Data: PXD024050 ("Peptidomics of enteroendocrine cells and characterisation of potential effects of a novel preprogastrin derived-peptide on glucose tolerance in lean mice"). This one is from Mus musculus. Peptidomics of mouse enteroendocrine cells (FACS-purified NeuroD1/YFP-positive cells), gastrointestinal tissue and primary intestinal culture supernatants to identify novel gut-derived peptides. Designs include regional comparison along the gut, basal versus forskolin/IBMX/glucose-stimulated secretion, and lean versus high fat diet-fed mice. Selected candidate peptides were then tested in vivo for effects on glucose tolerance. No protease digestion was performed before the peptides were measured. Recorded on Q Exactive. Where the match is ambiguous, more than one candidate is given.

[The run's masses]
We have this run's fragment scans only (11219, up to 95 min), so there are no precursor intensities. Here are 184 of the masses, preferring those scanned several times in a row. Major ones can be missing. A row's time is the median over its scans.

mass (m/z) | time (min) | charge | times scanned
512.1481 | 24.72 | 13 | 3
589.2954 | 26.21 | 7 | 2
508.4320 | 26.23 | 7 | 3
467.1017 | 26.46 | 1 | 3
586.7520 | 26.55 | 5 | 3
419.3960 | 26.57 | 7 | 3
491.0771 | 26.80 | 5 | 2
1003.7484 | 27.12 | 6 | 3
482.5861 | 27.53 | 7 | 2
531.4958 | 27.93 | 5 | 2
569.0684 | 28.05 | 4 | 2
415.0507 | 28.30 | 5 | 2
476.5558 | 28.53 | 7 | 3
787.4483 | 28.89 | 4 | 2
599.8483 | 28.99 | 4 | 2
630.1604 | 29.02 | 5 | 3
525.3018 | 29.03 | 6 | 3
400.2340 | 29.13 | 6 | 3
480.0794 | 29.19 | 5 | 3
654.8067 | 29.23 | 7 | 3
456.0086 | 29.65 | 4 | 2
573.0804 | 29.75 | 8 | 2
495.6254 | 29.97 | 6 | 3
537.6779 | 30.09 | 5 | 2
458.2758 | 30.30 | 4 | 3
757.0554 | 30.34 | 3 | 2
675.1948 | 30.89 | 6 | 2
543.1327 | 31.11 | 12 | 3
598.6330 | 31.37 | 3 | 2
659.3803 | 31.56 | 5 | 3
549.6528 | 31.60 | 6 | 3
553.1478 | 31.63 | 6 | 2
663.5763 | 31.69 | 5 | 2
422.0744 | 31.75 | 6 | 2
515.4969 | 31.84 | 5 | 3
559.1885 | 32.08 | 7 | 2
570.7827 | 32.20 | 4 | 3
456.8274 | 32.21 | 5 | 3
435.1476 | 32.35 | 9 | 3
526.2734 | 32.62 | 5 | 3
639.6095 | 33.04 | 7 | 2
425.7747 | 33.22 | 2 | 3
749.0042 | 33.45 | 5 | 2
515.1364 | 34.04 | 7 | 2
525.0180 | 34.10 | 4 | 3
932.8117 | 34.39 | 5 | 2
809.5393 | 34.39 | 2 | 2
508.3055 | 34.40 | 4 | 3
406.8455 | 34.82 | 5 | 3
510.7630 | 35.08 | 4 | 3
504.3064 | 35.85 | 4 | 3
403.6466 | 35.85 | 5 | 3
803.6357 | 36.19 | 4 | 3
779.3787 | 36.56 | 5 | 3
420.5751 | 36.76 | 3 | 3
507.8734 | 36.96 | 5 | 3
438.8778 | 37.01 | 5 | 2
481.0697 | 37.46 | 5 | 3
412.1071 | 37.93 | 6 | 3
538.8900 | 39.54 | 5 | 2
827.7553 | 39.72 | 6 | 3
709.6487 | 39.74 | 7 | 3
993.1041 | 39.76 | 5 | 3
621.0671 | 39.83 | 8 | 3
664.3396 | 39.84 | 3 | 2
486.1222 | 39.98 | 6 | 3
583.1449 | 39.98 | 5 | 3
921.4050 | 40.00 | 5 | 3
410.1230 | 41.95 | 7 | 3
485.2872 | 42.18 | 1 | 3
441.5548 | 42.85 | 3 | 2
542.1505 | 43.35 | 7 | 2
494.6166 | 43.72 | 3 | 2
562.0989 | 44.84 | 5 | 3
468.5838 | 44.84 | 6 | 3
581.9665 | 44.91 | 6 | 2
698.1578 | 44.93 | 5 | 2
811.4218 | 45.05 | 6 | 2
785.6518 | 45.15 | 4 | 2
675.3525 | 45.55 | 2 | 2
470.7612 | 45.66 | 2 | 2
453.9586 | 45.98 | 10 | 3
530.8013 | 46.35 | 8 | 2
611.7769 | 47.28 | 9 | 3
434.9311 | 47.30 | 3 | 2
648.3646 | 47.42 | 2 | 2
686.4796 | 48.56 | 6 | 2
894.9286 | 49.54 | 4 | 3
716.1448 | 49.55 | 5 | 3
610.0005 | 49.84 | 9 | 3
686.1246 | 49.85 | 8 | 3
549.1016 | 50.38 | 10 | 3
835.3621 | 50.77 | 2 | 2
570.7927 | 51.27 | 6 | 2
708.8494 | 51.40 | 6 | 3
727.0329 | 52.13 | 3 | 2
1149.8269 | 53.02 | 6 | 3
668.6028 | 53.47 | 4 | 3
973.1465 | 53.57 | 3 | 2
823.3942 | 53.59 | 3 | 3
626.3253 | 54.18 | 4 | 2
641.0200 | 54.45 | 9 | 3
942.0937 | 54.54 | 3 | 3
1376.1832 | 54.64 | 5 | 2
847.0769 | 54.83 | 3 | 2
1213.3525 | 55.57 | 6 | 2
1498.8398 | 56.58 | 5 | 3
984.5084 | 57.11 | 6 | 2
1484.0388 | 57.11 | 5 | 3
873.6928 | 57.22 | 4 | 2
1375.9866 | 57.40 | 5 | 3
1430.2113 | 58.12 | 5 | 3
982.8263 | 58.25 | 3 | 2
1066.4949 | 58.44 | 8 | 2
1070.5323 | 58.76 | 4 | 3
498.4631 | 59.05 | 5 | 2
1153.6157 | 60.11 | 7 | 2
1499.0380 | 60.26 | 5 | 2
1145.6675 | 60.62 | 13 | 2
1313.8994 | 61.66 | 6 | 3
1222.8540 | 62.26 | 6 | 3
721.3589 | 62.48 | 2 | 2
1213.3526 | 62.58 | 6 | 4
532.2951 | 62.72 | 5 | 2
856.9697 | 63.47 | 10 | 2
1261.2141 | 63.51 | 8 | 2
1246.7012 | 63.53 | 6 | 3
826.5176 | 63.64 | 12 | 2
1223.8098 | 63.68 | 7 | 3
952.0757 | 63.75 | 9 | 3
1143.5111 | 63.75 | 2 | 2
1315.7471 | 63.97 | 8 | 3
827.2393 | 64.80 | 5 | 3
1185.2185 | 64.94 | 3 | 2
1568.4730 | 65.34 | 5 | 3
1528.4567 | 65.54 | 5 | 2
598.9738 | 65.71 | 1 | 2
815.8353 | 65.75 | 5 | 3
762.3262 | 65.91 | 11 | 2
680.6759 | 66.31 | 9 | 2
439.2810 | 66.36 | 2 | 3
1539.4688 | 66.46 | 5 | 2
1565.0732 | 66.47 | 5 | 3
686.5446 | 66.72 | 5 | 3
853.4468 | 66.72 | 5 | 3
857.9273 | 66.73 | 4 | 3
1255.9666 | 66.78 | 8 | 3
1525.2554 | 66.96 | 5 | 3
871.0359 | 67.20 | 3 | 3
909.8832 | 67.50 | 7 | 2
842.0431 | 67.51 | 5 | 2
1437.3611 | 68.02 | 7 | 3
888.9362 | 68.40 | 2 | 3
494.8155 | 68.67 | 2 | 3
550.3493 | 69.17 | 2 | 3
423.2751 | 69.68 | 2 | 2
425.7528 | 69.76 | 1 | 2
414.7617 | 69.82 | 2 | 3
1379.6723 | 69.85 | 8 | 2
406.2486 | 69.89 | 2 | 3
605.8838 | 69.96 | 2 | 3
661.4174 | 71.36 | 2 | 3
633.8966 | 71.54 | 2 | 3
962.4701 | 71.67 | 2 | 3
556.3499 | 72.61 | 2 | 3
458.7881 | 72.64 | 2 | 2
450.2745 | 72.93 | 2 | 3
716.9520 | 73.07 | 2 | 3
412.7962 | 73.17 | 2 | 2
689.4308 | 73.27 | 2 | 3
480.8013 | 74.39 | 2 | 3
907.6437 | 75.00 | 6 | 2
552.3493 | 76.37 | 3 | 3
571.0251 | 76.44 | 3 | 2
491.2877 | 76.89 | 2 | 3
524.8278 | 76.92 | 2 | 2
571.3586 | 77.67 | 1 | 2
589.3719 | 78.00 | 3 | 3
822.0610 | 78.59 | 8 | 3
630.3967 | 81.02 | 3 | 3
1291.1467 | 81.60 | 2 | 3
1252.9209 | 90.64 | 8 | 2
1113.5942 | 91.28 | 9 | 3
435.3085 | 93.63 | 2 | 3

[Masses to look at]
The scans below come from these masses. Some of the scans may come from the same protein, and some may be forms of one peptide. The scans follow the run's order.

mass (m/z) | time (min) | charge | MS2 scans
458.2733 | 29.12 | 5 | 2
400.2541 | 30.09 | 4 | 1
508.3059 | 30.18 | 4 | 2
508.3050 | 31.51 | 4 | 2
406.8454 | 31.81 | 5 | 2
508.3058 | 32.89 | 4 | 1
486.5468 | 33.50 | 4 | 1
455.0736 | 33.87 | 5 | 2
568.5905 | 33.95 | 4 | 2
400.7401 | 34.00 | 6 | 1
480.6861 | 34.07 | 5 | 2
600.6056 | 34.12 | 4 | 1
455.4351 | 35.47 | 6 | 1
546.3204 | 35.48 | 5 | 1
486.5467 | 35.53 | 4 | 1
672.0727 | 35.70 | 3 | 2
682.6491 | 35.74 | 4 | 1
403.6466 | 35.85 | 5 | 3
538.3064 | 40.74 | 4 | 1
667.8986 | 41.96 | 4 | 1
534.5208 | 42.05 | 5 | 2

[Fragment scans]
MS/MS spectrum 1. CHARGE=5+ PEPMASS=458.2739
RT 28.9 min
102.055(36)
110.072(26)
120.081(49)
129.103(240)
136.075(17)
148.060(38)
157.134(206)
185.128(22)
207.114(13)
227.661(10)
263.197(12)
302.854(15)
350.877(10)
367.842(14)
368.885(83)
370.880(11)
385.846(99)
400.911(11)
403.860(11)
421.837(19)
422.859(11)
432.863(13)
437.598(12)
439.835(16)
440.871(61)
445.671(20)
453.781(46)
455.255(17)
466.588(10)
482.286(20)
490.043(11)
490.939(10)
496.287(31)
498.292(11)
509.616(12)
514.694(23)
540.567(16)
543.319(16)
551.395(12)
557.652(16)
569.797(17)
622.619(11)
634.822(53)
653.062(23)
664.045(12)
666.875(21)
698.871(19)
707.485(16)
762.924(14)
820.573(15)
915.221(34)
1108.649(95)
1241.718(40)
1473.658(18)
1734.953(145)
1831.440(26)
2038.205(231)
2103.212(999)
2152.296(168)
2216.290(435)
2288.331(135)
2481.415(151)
Possible sequences:
1. ALIRVPLKKMKSIRETM(+15.99)KE (prob. 0.55)
2. ALIRVPLKKM(+15.99)KSIRETMKE (prob. 0.40)
The site of the modification is ambiguous.
Protein: Gastricsin (Pgc, Q9D7R7)
Fragment matches (best match): 102.055 is immonium E | 148.060 is y(1) | 157.134 is a(2) | 185.128 is b(2) | 227.661 is b(4)++ | 634.822 is y(10)++ | 664.045 is y(16)+++ | 698.871 is y(11)++ | 1108.649 is y(18)++ | 1734.953 is y(14) | 2103.212 is y(17) | 2152.296 is y(18)-CH4SO | 2216.290 is y(18)

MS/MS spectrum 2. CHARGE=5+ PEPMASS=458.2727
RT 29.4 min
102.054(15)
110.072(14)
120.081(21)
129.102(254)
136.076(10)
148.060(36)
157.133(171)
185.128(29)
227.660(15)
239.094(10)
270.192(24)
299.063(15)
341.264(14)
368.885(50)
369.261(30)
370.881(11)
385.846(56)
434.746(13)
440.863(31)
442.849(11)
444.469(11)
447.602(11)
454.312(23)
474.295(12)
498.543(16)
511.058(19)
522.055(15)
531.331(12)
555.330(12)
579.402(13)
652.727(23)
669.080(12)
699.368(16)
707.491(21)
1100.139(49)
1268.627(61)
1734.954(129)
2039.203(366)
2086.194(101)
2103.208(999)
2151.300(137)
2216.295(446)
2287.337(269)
Possible sequences:
1. ALIRVPLKKMKSIRETM(+15.99)KE (prob. 0.55)
2. ALIRVPLKKM(+15.99)KSIRETMKE (prob. 0.30)
The site of the modification is ambiguous.
Protein: Gastricsin (Pgc, Q9D7R7)
Fragment matches (best match): 102.054 is immonium E | 148.060 is y(1) | 157.133 is a(2) | 185.128 is b(2) | 227.660 is b(4)++ | 270.192 is internal IR | 369.261 is internal IRV | 454.312 is b(4) | 1100.139 is y(18)-NH3++ | 1268.627 is y(10) | 1734.954 is y(14) | 2039.203 is y(17)-CH4SO | 2086.194 is y(17)-NH3 | 2103.208 is y(17) | 2216.295 is y(18) | 2287.337 is prec

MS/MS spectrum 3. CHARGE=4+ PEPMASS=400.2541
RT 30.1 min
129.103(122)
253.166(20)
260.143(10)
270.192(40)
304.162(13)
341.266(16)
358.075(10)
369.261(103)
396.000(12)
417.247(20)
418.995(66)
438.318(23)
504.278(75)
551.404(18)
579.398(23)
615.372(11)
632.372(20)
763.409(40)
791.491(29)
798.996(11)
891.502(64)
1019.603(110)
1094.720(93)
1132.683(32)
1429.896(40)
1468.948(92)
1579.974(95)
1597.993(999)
Possible sequences:
1. IRVPLKKMKSIRE (prob. 0.99)
Protein: Gastricsin (Pgc, Q9D7R7)
Fragment matches: 253.166 is b(2)-NH3 | 270.192 is b(2) | 304.162 is y(2) | 341.266 is a(3) | 369.261 is b(3) | 396.000 is prec-NH3++++ | 417.247 is y(3) | 504.278 is y(4) | 551.404 is a(5) | 579.398 is b(5) | 615.372 is y(10)++ | 632.372 is y(5) | 763.409 is y(6) | 891.502 is y(7) | 1019.603 is y(8) | 1094.720 is b(9) | 1132.683 is y(9) | 1597.993 is prec

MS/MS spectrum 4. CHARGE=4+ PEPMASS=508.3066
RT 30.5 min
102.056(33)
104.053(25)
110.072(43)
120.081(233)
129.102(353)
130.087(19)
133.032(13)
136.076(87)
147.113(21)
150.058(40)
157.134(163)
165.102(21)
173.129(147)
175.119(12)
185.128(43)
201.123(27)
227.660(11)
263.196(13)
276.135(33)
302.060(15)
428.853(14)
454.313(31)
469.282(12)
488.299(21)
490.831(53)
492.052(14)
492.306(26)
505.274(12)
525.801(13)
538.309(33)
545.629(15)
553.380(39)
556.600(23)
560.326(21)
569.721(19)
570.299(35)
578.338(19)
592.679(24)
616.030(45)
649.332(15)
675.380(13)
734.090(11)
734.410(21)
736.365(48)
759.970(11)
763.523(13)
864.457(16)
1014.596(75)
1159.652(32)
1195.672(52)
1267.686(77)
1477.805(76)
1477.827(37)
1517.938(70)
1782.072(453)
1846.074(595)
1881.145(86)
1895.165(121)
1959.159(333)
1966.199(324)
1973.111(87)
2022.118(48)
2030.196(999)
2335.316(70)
Possible sequences:
1. ALIRVPLKKM(+15.99)KSIRETM (prob. 0.99)
Protein: Gastricsin (Pgc, Q9D7R7)
Fragment matches: 102.056 is immonium E | 104.053 is immonium M | 150.058 is y(1) | 157.134 is a(2) | 185.128 is b(2) | 227.660 is b(4)++ | 454.313 is b(4) | 492.306 is prec-CH4SO++++ | 553.380 is b(5) | 570.299 is y(9)++ | 578.338 is y(14)+++ | 616.030 is y(15)+++ | 649.332 is y(5) | 736.365 is y(6) | 763.523 is b(7) | 864.457 is y(7) | 1267.686 is y(10) | 1477.827 is y(12) | 1782.072 is y(15)-CH4SO | 1846.074 is y(15) | 1881.145 is b(16) | 1895.165 is y(16)-CH4SO | 1959.159 is y(16) | 2030.196 is prec

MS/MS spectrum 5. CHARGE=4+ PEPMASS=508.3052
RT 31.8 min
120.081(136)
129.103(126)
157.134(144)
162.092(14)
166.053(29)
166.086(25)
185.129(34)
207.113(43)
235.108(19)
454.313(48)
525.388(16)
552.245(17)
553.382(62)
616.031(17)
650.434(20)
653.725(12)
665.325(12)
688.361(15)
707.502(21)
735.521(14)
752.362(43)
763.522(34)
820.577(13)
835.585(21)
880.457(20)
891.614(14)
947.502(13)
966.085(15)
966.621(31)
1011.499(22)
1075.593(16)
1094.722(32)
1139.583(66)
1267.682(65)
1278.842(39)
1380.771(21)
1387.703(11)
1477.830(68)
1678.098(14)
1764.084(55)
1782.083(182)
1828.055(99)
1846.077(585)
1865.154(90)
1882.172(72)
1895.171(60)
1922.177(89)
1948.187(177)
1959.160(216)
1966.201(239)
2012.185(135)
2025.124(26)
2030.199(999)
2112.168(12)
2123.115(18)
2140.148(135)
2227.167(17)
The same precursor as scan 4. A modification may sit on another residue here, which would move the fragments between the two sites. Shared peaks include that scan's b(4), b(5), b(7), y(10), y(12), y(15), y(15)+++ and y(16).
Possible sequences:
1. ALIRVPLKKMKSIRETM(+15.99) (prob. 0.99)
Protein: Gastricsin (Pgc, Q9D7R7)
Fragment matches: 157.134 is a(2) | 166.053 is y(1) | 185.129 is b(2) | 454.313 is b(4) | 525.388 is a(5) | 552.245 is y(4) | 553.382 is b(5) | 616.031 is y(15)+++ | 650.434 is b(6) | 653.725 is y(16)+++ | 665.325 is y(5) | 688.361 is y(6)-CH4SO | 735.521 is a(7) | 752.362 is y(6) | 763.522 is b(7) | 880.457 is y(7) | 891.614 is b(8) | 947.502 is y(8)-CH4SO | 1011.499 is y(8) | 1075.593 is y(9)-CH4SO | 1139.583 is y(9) | 1267.682 is y(10) | 1278.842 is b(11) | 1380.771 is y(11) | 1477.830 is y(12) | 1782.083 is y(15)-CH4SO | 1828.055 is y(15)-H2O | 1846.077 is y(15) | 1865.154 is b(16) | 1895.171 is y(16)-CH4SO | 1959.160 is y(16) | 2030.199 is prec

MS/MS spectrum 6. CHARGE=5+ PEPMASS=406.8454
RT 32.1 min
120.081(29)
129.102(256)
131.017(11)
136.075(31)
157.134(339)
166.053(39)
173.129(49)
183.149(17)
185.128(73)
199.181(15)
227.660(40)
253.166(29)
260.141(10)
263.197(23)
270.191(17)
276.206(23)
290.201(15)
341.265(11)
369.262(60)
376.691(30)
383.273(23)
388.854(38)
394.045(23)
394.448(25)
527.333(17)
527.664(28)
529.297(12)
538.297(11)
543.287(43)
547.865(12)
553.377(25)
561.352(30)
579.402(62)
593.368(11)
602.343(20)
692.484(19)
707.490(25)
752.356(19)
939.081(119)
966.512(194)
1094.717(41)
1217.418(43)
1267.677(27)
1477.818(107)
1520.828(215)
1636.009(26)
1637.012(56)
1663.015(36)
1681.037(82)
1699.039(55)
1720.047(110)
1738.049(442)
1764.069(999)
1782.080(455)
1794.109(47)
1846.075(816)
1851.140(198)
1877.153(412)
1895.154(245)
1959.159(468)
Same neutral mass as scan 5, at another charge and at about the same time. The peaks in common include scan 5's b(2), b(5), y(1), y(6), y(10), y(12), y(15) and y(16).
Possible sequences:
1. ALIRVPLKKMKSIRETM(+15.99) (prob. 0.80)
2. ALIRVPLKKM(+15.99)KSIRETM (prob. 0.10)
The site of the modification is ambiguous.
Protein: Gastricsin (Pgc, Q9D7R7)
Fragment matches (best match): 157.134 is a(2) | 166.053 is y(1) | 185.128 is b(2) | 227.660 is b(4)++ | 369.262 is internal IRV | 383.273 is internal LIR | 394.045 is prec-CH4SO^5 | 553.377 is b(5) | 752.356 is y(6) | 1267.677 is y(10) | 1477.818 is y(12) | 1782.080 is y(15)-CH4SO | 1846.075 is y(15) | 1895.154 is y(16)-CH4SO | 1959.159 is y(16)

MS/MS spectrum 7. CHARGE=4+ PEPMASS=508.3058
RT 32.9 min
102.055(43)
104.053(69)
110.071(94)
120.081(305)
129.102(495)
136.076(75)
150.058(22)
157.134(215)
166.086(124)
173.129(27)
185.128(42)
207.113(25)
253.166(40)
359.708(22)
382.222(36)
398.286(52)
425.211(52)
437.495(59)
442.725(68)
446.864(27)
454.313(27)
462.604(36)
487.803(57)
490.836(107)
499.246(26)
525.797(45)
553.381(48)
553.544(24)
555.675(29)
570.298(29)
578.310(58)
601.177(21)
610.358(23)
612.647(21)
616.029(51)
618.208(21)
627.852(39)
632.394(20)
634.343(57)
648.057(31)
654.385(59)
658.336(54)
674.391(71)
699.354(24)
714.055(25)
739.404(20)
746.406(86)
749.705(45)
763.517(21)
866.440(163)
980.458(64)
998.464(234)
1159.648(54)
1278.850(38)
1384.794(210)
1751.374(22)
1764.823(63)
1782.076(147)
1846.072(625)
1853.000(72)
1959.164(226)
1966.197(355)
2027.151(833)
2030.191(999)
The same precursor as scan 5. A modification may sit on another residue here, which would move the fragments between the two sites. The peaks in common include scan 5's b(2), b(4), b(5), b(7), y(15), y(15)+++ and y(16).
Possible sequences:
1. ALIRVPLKKM(+15.99)KSIRETM (prob. 0.85)
2. ALIRVPLKKMKSIRETM(+15.99) (prob. 0.05)
The site of the modification is ambiguous.
Protein: Gastricsin (Pgc, Q9D7R7)
Fragment matches (best match): 102.055 is immonium E | 104.053 is immonium M | 150.058 is y(1) | 157.134 is a(2) | 185.128 is b(2) | 454.313 is b(4) | 553.381 is b(5) | 570.298 is y(9)++ | 616.029 is y(15)+++ | 634.343 is y(10)++ | 763.517 is b(7) | 1782.076 is y(15)-CH4SO | 1846.072 is y(15) | 1959.164 is y(16) | 2030.191 is prec

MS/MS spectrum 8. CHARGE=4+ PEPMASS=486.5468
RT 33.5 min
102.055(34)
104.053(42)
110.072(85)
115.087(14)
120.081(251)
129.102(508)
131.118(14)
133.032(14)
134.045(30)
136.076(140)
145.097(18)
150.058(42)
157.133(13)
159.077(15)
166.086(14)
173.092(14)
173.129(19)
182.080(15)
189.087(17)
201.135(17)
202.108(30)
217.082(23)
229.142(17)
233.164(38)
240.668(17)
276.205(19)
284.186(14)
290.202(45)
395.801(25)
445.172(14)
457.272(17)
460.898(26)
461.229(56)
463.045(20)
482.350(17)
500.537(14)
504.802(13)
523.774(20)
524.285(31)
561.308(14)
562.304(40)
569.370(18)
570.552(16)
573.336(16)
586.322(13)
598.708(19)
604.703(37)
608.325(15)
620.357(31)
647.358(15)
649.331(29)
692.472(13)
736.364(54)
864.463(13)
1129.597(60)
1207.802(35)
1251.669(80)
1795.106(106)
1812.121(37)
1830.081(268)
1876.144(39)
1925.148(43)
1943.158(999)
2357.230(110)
Compared with scan 4, this peptide measures about 87.04 Da lighter. The peaks in common include scan 4's y(1), y(5), y(6) and y(7).
Possible sequences:
1. LIRVPLKKMKSIRETM (prob. 0.99)
Protein: Gastricsin (Pgc, Q9D7R7)
Fragment matches: 102.055 is immonium E | 104.053 is immonium M | 150.058 is y(1) | 233.164 is b(4)-NH3++ | 290.202 is b(5)++ | 482.350 is b(4) | 562.304 is y(9)++ | 598.708 is b(15)+++ | 649.331 is y(5) | 692.472 is b(6) | 736.364 is y(6) | 864.463 is y(7) | 1207.802 is b(10) | 1251.669 is y(10) | 1830.081 is y(15) | 1943.158 is prec

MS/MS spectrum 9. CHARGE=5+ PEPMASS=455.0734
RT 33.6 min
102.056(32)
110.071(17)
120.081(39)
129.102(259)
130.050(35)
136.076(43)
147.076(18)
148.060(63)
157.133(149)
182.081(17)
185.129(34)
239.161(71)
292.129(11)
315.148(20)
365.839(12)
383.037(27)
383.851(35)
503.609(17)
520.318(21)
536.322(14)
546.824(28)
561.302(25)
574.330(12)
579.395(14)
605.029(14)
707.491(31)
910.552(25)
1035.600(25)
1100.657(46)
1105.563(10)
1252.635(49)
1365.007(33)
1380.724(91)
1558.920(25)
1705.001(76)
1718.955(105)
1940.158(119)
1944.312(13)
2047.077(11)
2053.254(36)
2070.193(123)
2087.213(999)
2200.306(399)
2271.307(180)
Relative to scan 4, the neutral mass is about 241.13 Da heavier. The peaks in common include scan 4's b(2). Shifted by that mass: that scan's y(12) to 1718.955 (y(14) here), y(15) to 2087.213 (y(17) here), y(16) to 2200.306 (y(18) here).
Possible sequences:
1. ALIRVPLKKMKSIRETMKE (prob. 0.90)
Protein: Gastricsin (Pgc, Q9D7R7)
Fragment matches: 102.056 is immonium E | 130.050 is y(1)-H2O | 148.060 is y(1) | 157.133 is a(2) | 185.129 is b(2) | 503.609 is y(12)+++ | 561.302 is y(9)++ | 1035.600 is y(17)-NH3++ | 1100.657 is y(18)++ | 1252.635 is y(10) | 1380.724 is y(11) | 1718.955 is y(14) | 2070.193 is y(17)-NH3 | 2087.213 is y(17) | 2200.306 is y(18)

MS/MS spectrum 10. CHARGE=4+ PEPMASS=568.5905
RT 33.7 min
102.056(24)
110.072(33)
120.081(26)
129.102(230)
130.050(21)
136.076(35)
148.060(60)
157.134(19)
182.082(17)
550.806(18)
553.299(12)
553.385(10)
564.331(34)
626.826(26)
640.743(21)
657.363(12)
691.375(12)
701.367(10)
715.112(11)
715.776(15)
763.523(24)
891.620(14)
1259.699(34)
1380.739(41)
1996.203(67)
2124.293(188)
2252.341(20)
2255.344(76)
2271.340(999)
Against scan 5, this peptide measures about 241.14 Da heavier. The peaks in common include scan 5's b(5), b(7) and b(8). Moved by the same mass: that scan's y(9) to 1380.739 (y(11) here).
Possible sequences:
1. ALIRVPLKKMKSIRETMKE (prob. 0.90)
Protein: Gastricsin (Pgc, Q9D7R7)
Fragment matches: 102.056 is immonium E | 130.050 is y(1)-H2O | 148.060 is y(1) | 157.134 is a(2) | 553.385 is b(5) | 564.331 is prec-NH3++++ | 626.826 is y(10)++ | 763.523 is b(7) | 891.620 is b(8) | 1380.739 is y(11) | 1996.203 is b(17) | 2124.293 is b(18) | 2271.340 is prec

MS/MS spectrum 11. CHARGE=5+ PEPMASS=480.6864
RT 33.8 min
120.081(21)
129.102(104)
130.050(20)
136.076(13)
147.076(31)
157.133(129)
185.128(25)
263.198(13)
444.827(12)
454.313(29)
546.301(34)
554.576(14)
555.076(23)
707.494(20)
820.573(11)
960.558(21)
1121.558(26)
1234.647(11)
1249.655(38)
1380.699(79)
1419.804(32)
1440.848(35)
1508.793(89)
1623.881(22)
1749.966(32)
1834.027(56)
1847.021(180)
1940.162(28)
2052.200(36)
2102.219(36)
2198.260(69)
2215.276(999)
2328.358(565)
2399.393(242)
Against scan 9, the neutral mass is about 128.07 Da heavier. Recurring here: that scan's b(2). Shifted by that mass, divided by the ion's charge: that scan's y(10) to 1380.699 (y(11) here), y(11) to 1508.793 (y(12) here), y(12)+++ to 546.301 (y(13)+++ here), y(14) to 1847.021 (y(15) here), y(17) to 2215.276 (y(18) here).
Possible sequences:
1. ALIRVPLKKMKSIRETMKEQ (prob. 0.99)
Protein: Gastricsin (Pgc, Q9D7R7)
Fragment matches: 130.050 is y(1)-NH3 | 147.076 is y(1) | 157.133 is a(2) | 185.128 is b(2) | 454.313 is b(4) | 546.301 is y(13)+++ | 1121.558 is y(9) | 1249.655 is y(10) | 1380.699 is y(11) | 1508.793 is y(12) | 1749.966 is y(14) | 1847.021 is y(15) | 2198.260 is y(18)-NH3 | 2215.276 is y(18) | 2328.358 is y(19) | 2399.393 is prec

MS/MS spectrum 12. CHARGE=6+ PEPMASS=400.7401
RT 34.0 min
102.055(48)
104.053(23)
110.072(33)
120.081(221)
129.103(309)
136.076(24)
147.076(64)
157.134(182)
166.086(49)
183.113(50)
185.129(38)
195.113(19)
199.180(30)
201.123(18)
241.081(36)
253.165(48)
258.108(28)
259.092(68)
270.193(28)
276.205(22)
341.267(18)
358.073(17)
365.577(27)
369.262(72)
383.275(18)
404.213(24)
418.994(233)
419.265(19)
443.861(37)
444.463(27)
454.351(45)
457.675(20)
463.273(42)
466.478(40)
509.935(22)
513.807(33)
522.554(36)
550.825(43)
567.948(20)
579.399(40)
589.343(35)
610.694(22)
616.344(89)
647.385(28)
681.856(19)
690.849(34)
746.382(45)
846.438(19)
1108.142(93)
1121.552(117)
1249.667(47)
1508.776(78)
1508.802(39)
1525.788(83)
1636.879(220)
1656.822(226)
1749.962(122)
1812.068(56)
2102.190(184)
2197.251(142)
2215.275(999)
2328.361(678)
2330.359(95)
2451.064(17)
The same neutral mass as scan 11, in a different charge state and at about the same time. Shared peaks include scan 11's b(2), y(1), y(9), y(10), y(12), y(14), y(18) and y(19).
Possible sequences:
1. ALIRVPLKKMKSIRETMKEQ (prob. 0.99)
Protein: Gastricsin (Pgc, Q9D7R7)
Fragment matches: 102.055 is immonium E | 104.053 is immonium M | 147.076 is y(1) | 157.134 is a(2) | 183.113 is internal SI-H2O | 185.129 is b(2) | 201.123 is internal SI | 258.108 is y(2)-H2O | 259.092 is y(2)-NH3 | 270.193 is internal IR | 369.262 is internal IRV | 383.275 is internal LIR | 404.213 is y(3) | 616.344 is y(15)+++ | 681.856 is y(11)-H2O++ | 690.849 is y(11)++ | 746.382 is y(12)-NH3++ | 1108.142 is y(18)++ | 1121.552 is y(9) | 1249.667 is y(10) | 1508.802 is y(12) | 1636.879 is y(13) | 1749.962 is y(14) | 2102.190 is y(17) | 2197.251 is y(18)-H2O | 2215.275 is y(18) | 2328.361 is y(19)

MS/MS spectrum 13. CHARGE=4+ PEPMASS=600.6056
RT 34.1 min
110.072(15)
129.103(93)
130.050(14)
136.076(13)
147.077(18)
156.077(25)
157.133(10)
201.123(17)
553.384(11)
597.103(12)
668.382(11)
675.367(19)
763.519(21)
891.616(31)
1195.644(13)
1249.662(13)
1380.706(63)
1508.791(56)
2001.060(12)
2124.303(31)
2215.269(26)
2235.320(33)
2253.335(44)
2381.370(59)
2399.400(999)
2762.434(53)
The same neutral mass as scan 11, in a different charge state and at about the same time. Recurring here: scan 11's y(1), y(10), y(11), y(12) and y(18).
Possible sequences:
1. ALIRVPLKKMKSIRETMKEQ (prob. 0.90)
Protein: Gastricsin (Pgc, Q9D7R7)
Fragment matches: 130.050 is y(1)-NH3 | 147.077 is y(1) | 157.133 is a(2) | 553.384 is b(5) | 763.519 is b(7) | 891.616 is b(8) | 1249.662 is y(10) | 1380.706 is y(11) | 1508.791 is y(12) | 2124.303 is b(18) | 2215.269 is y(18) | 2235.320 is b(19)-H2O | 2253.335 is b(19) | 2399.400 is prec

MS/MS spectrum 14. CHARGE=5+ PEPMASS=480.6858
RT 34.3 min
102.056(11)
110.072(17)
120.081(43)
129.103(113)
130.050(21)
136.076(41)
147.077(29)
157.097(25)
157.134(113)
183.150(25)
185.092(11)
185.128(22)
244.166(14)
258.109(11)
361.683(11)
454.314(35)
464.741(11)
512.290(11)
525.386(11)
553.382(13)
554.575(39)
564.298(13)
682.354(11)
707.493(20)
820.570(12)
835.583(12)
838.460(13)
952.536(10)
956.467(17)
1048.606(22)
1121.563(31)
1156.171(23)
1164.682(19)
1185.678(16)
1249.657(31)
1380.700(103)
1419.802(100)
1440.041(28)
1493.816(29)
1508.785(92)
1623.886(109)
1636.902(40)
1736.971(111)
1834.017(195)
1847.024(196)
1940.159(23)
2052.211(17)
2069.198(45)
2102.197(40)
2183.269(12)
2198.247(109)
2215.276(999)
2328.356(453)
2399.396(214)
Same neutral mass as scan 13, at another charge and at about the same time. The peaks in common include scan 13's b(5), y(1), y(10), y(11), y(12) and y(18).
Possible sequences:
1. ALIRVPLKKMKSIRETMKEQ (prob. 0.99)
Protein: Gastricsin (Pgc, Q9D7R7)
Fragment matches: 102.056 is immonium E | 130.050 is y(1)-NH3 | 147.077 is y(1) | 157.134 is a(2) | 185.128 is b(2) | 258.109 is y(2)-H2O | 454.314 is b(4) | 525.386 is a(5) | 553.382 is b(5) | 1121.563 is y(9) | 1156.171 is y(19)-NH3++ | 1164.682 is y(19)++ | 1249.657 is y(10) | 1380.700 is y(11) | 1508.785 is y(12) | 1636.902 is y(13) | 1847.024 is y(15) | 2102.197 is y(17) | 2198.247 is y(18)-NH3 | 2215.276 is y(18) | 2328.356 is y(19) | 2399.396 is prec

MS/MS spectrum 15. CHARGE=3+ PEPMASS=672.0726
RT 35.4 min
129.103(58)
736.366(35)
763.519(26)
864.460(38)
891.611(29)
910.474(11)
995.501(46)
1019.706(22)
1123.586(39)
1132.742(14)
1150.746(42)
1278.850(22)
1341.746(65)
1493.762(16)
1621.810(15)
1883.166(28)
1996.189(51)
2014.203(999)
Relative to scan 5, this peptide measures about 16.00 Da lighter. Shared peaks include that scan's b(7), b(8) and b(11). Shifted by that mass: scan 5's y(6) to 736.366, y(7) to 864.460, y(8) to 995.501, y(9) to 1123.586.
Possible sequences:
1. ALIRVPLKKMKSIRETM (prob. 0.90)
Protein: Gastricsin (Pgc, Q9D7R7)
Fragment matches: 736.366 is y(6) | 763.519 is b(7) | 864.460 is y(7) | 891.611 is b(8) | 995.501 is y(8) | 1019.706 is b(9) | 1123.586 is y(9) | 1132.742 is b(10)-H2O | 1150.746 is b(10) | 1278.850 is b(11) | 2014.203 is prec

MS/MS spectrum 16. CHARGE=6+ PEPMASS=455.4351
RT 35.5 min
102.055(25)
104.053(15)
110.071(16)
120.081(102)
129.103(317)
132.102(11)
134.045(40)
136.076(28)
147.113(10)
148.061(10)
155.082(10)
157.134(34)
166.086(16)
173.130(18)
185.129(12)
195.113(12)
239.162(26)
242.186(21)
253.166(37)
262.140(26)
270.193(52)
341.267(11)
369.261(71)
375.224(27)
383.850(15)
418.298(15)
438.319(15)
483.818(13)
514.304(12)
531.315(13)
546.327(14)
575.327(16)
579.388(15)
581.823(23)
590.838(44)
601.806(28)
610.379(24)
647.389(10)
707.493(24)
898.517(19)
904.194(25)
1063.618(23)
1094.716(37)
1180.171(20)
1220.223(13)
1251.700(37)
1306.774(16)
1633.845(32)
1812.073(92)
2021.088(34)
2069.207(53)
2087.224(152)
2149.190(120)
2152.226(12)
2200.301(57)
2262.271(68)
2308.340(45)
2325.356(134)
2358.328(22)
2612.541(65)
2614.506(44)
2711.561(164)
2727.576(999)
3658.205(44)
Against scan 3, this peptide measures about 1129.58 Da heavier. Shared peaks include that scan's b(2), b(3) and b(9). Moved by the same mass, divided by the ion's charge: scan 3's y(4) to 1633.845 (y(14) here), y(7) to 2021.088 (y(17) here), y(8) to 2149.190 (y(18) here), y(9) to 2262.271 (y(19) here), y(10)++ to 1180.171 (y(20)++ here).
Possible sequences:
1. IRVPLKKMKSIRETMKEQGVLKD (prob. 0.99)
Protein: Gastricsin (Pgc, Q9D7R7)
Fragment matches: 102.055 is immonium E | 104.053 is immonium M | 134.045 is y(1) | 253.166 is b(2)-NH3 | 262.140 is y(2) | 270.193 is b(2) | 341.267 is a(3) | 369.261 is b(3) | 375.224 is y(3) | 418.298 is b(7)++ | 483.818 is b(8)++ | 531.315 is y(5) | 647.389 is b(16)+++ | 707.493 is b(6) | 1094.716 is b(9) | 1180.171 is y(20)++ | 1633.845 is y(14) | 1812.073 is b(15) | 2021.088 is y(17) | 2069.207 is b(17) | 2149.190 is y(18) | 2262.271 is y(19) | 2614.506 is y(22) | 2727.576 is prec

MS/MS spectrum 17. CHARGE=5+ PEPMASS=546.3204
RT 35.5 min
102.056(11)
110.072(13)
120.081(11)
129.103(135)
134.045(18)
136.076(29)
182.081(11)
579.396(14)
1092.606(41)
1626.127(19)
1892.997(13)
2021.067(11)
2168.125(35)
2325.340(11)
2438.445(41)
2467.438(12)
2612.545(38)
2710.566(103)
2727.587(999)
Relative to scan 3, the neutral mass is about 1129.58 Da heavier. Shared peaks include that scan's b(5). Moved by the same mass: scan 3's y(6) to 1892.997 (y(16) here), y(7) to 2021.067 (y(17) here).
Possible sequences:
1. IRVPLKKMKSIRETMKEQGVLKD (prob. 0.60)
Protein: Gastricsin (Pgc, Q9D7R7), if the peptide is right
Fragment matches: 102.056 is immonium E | 134.045 is y(1) | 579.396 is b(5) | 1892.997 is y(16) | 2021.067 is y(17) | 2727.587 is prec

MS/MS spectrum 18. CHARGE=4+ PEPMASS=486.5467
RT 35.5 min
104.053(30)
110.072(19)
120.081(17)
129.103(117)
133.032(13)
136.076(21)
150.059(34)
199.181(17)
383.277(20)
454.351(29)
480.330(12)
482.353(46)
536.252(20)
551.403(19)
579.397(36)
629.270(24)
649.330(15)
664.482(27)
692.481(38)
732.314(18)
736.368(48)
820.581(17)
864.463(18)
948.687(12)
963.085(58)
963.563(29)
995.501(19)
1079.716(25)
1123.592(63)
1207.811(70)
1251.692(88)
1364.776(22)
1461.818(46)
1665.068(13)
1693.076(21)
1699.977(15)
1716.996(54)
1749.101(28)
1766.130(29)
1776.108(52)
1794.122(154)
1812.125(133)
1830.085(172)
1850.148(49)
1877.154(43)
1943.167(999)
Same precursor as scan 8, but 2 min later. Shared peaks include that scan's b(6), b(10), y(1), y(5), y(6), y(7), y(10) and y(15).
Possible sequences:
1. LIRVPLKKMKSIRETM (prob. 0.99)
Protein: Gastricsin (Pgc, Q9D7R7)
Fragment matches: 104.053 is immonium M | 150.059 is y(1) | 199.181 is a(2) | 383.277 is b(3) | 454.351 is a(4) | 482.353 is b(4) | 536.252 is y(4) | 551.403 is a(5) | 579.397 is b(5) | 649.330 is y(5) | 692.481 is b(6) | 736.368 is y(6) | 820.581 is b(7) | 864.463 is y(7) | 948.687 is b(8) | 995.501 is y(8) | 1079.716 is b(9) | 1123.592 is y(9) | 1207.811 is b(10) | 1251.692 is y(10) | 1364.776 is y(11) | 1461.818 is y(12) | 1665.068 is a(14) | 1693.076 is b(14) | 1699.977 is y(14)-NH3 | 1716.996 is y(14) | 1766.130 is a(15) | 1776.108 is b(15)-H2O | 1794.122 is b(15) | 1830.085 is y(15) | 1943.167 is prec

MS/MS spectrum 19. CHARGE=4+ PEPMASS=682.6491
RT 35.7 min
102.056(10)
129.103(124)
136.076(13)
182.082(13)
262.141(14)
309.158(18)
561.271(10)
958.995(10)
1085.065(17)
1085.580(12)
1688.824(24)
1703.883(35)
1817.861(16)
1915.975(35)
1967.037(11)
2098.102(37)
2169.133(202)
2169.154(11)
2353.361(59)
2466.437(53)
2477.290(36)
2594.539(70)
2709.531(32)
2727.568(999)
Possible sequences:
1. IRVPLKKMKSIRETMKEQGVLKD (prob. 0.60)
Protein: Gastricsin (Pgc, Q9D7R7), if the peptide is right
Fragment matches: 102.056 is immonium E | 262.141 is y(2) | 2353.361 is b(20) | 2466.437 is b(21) | 2594.539 is b(22) | 2727.568 is prec

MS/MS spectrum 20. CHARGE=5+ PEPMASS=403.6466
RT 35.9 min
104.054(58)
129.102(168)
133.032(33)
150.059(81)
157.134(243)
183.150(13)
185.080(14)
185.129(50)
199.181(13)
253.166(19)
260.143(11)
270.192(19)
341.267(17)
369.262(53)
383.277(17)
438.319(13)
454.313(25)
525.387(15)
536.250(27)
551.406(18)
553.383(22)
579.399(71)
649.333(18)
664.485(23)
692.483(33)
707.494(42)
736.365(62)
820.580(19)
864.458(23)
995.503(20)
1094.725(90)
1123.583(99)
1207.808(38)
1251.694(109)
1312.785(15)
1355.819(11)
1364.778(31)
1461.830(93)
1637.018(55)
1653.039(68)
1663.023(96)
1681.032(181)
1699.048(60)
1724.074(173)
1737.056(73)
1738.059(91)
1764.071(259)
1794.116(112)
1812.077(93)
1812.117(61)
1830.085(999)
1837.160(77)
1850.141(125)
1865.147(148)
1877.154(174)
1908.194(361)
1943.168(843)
Same neutral mass as scan 15, at another charge and at about the same time. Recurring here: that scan's y(6), y(7) and y(8).
Possible sequences:
1. ALIRVPLKKMKSIRETM (prob. 0.99)
Protein: Gastricsin (Pgc, Q9D7R7)
Fragment matches: 104.054 is immonium M | 150.059 is y(1) | 157.134 is a(2) | 185.129 is b(2) | 260.143 is internal KM | 270.192 is internal IR | 369.262 is internal IRV | 383.277 is internal LIR | 454.313 is b(4) | 525.387 is a(5) | 536.250 is y(4) | 553.383 is b(5) | 649.333 is y(5) | 736.365 is y(6) | 864.458 is y(7) | 995.503 is y(8) | 1251.694 is y(10) | 1364.778 is y(11) | 1461.830 is y(12) | 1812.077 is y(15)-H2O | 1830.085 is y(15) | 1837.160 is a(16) | 1865.147 is b(16) | 1943.168 is y(16)

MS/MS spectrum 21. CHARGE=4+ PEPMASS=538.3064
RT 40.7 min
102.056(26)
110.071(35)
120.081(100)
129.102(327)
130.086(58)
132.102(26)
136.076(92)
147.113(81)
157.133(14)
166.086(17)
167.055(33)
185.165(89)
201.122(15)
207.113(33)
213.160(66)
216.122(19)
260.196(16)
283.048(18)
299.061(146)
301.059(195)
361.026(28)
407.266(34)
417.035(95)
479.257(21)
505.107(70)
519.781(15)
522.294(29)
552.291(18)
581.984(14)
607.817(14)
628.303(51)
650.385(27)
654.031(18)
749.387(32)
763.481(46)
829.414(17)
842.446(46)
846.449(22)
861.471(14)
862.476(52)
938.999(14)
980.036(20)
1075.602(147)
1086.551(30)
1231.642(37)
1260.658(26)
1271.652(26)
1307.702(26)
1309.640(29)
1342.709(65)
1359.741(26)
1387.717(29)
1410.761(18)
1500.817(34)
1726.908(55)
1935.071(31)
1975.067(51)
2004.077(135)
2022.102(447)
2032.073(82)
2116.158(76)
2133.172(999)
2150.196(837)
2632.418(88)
Possible sequences:
1. KSIRETMKEQGVLKDFLK (prob. 0.99)
Protein: Gastricsin (Pgc, Q9D7R7)
Fragment matches: 102.056 is immonium E | 120.081 is immonium F | 129.102 is y(1)-H2O | 130.086 is y(1)-NH3 | 147.113 is y(1) | 260.196 is y(2) | 407.266 is y(3) | 479.257 is b(8)-NH3++ | 522.294 is y(4) | 552.291 is b(9)++ | 581.984 is b(15)+++ | 607.817 is b(10)-NH3++ | 650.385 is y(5) | 829.414 is b(7)-NH3 | 846.449 is b(7) | 1075.602 is prec++ | 1086.551 is b(9)-NH3 | 1231.642 is b(10) | 1500.817 is b(13) | 1726.908 is b(15)-NH3 | 1935.071 is y(16) | 2004.077 is b(17) | 2022.102 is y(17) | 2150.196 is prec

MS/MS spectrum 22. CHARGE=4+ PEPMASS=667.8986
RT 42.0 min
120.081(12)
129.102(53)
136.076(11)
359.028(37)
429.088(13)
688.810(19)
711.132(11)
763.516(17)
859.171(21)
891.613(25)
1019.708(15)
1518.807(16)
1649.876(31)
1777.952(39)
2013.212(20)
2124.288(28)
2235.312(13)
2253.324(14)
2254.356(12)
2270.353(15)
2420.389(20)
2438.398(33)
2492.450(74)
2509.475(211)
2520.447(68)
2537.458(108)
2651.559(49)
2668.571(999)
Against scan 11, the neutral mass is about 269.17 Da heavier. Moved by the same mass: that scan's y(10) to 1518.807 (y(13) here), y(11) to 1649.876 (y(14) here), y(12) to 1777.952 (y(15) here).
Possible sequences:
1. ALIRVPLKKMKSIRETMKEQGVL (prob. 0.90)
Protein: Gastricsin (Pgc, Q9D7R7)
Fragment matches: 763.516 is b(7) | 891.613 is b(8) | 1019.708 is b(9) | 1518.807 is y(13) | 1649.876 is y(14) | 1777.952 is y(15) | 2124.288 is b(18) | 2235.312 is b(19)-H2O | 2253.324 is b(19) | 2420.389 is b(21)-H2O | 2438.398 is b(21) | 2509.475 is a(22) | 2520.447 is b(22)-NH3 | 2537.458 is b(22) | 2668.571 is prec

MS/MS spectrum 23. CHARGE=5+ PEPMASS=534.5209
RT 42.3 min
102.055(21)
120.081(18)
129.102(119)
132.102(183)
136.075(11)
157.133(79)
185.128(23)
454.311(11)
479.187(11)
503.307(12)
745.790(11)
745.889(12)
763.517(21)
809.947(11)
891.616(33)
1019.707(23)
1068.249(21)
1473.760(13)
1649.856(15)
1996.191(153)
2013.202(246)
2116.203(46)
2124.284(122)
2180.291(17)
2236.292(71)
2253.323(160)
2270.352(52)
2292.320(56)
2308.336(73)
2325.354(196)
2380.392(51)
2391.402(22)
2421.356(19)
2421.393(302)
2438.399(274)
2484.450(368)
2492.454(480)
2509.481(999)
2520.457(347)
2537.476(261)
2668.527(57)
Same neutral mass as scan 22, in a different charge state and at about the same time. Shared peaks include that scan's b(7), b(8), b(9), b(18), b(19), b(21), b(22) and y(14).
Possible sequences:
1. ALIRVPLKKMKSIRETMKEQGVL (prob. 0.99)
Protein: Gastricsin (Pgc, Q9D7R7)
Fragment matches: 102.055 is immonium E | 132.102 is y(1) | 157.133 is a(2) | 185.128 is b(2) | 454.311 is b(4) | 763.517 is b(7) | 891.616 is b(8) | 1019.707 is b(9) | 1649.856 is y(14) | 1996.191 is b(17) | 2116.203 is y(18) | 2124.284 is b(18) | 2236.292 is b(19)-NH3 | 2253.323 is b(19) | 2421.393 is b(21)-NH3 | 2438.399 is b(21) | 2484.450 is y(21) | 2509.481 is a(22) | 2520.457 is b(22)-NH3 | 2537.476 is b(22)

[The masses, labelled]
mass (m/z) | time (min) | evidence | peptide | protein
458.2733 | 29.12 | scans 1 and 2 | ALIRVPLKKMKSIRETM(+15.99)KE (site uncertain) | Pgc
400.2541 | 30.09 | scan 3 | IRVPLKKMKSIRE | Pgc
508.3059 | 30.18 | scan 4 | ALIRVPLKKM(+15.99)KSIRETM | Pgc
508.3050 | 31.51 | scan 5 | ALIRVPLKKMKSIRETM(+15.99) | Pgc
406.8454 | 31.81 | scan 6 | ALIRVPLKKMKSIRETM(+15.99) (site uncertain) | Pgc
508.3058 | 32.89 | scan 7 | ALIRVPLKKM(+15.99)KSIRETM (site uncertain) | Pgc
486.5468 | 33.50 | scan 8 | LIRVPLKKMKSIRETM | Pgc
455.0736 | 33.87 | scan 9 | ALIRVPLKKMKSIRETMKE | Pgc
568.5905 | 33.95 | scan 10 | ALIRVPLKKMKSIRETMKE | Pgc
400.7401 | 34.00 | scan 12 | ALIRVPLKKMKSIRETMKEQ | Pgc
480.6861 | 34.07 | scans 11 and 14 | ALIRVPLKKMKSIRETMKEQ | Pgc
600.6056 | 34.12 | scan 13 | ALIRVPLKKMKSIRETMKEQ | Pgc
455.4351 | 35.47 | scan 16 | IRVPLKKMKSIRETMKEQGVLKD | Pgc
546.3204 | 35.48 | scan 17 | IRVPLKKMKSIRETMKEQGVLKD (uncertain) | Pgc, if the peptide is right
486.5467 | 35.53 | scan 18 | LIRVPLKKMKSIRETM | Pgc
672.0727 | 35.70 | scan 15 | ALIRVPLKKMKSIRETM | Pgc
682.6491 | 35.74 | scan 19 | IRVPLKKMKSIRETMKEQGVLKD (uncertain) | Pgc, if the peptide is right
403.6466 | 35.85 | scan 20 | ALIRVPLKKMKSIRETM | Pgc
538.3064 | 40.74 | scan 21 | KSIRETMKEQGVLKDFLK | Pgc
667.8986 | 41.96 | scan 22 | ALIRVPLKKMKSIRETMKEQGVL | Pgc
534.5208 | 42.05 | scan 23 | ALIRVPLKKMKSIRETMKEQGVL | Pgc

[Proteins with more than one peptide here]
- Scans 1, 2, 3, 4, 5, 6, 7, 8, 9, 10, 11, 12, 13, 14, 15, 16, 18, 20, 21, 22 and 23: 8 peptides of Gastricsin (Pgc, Q9D7R7). These scans cover residues 17-44 of its 392 residues. Scans 17 and 19 may belong here too.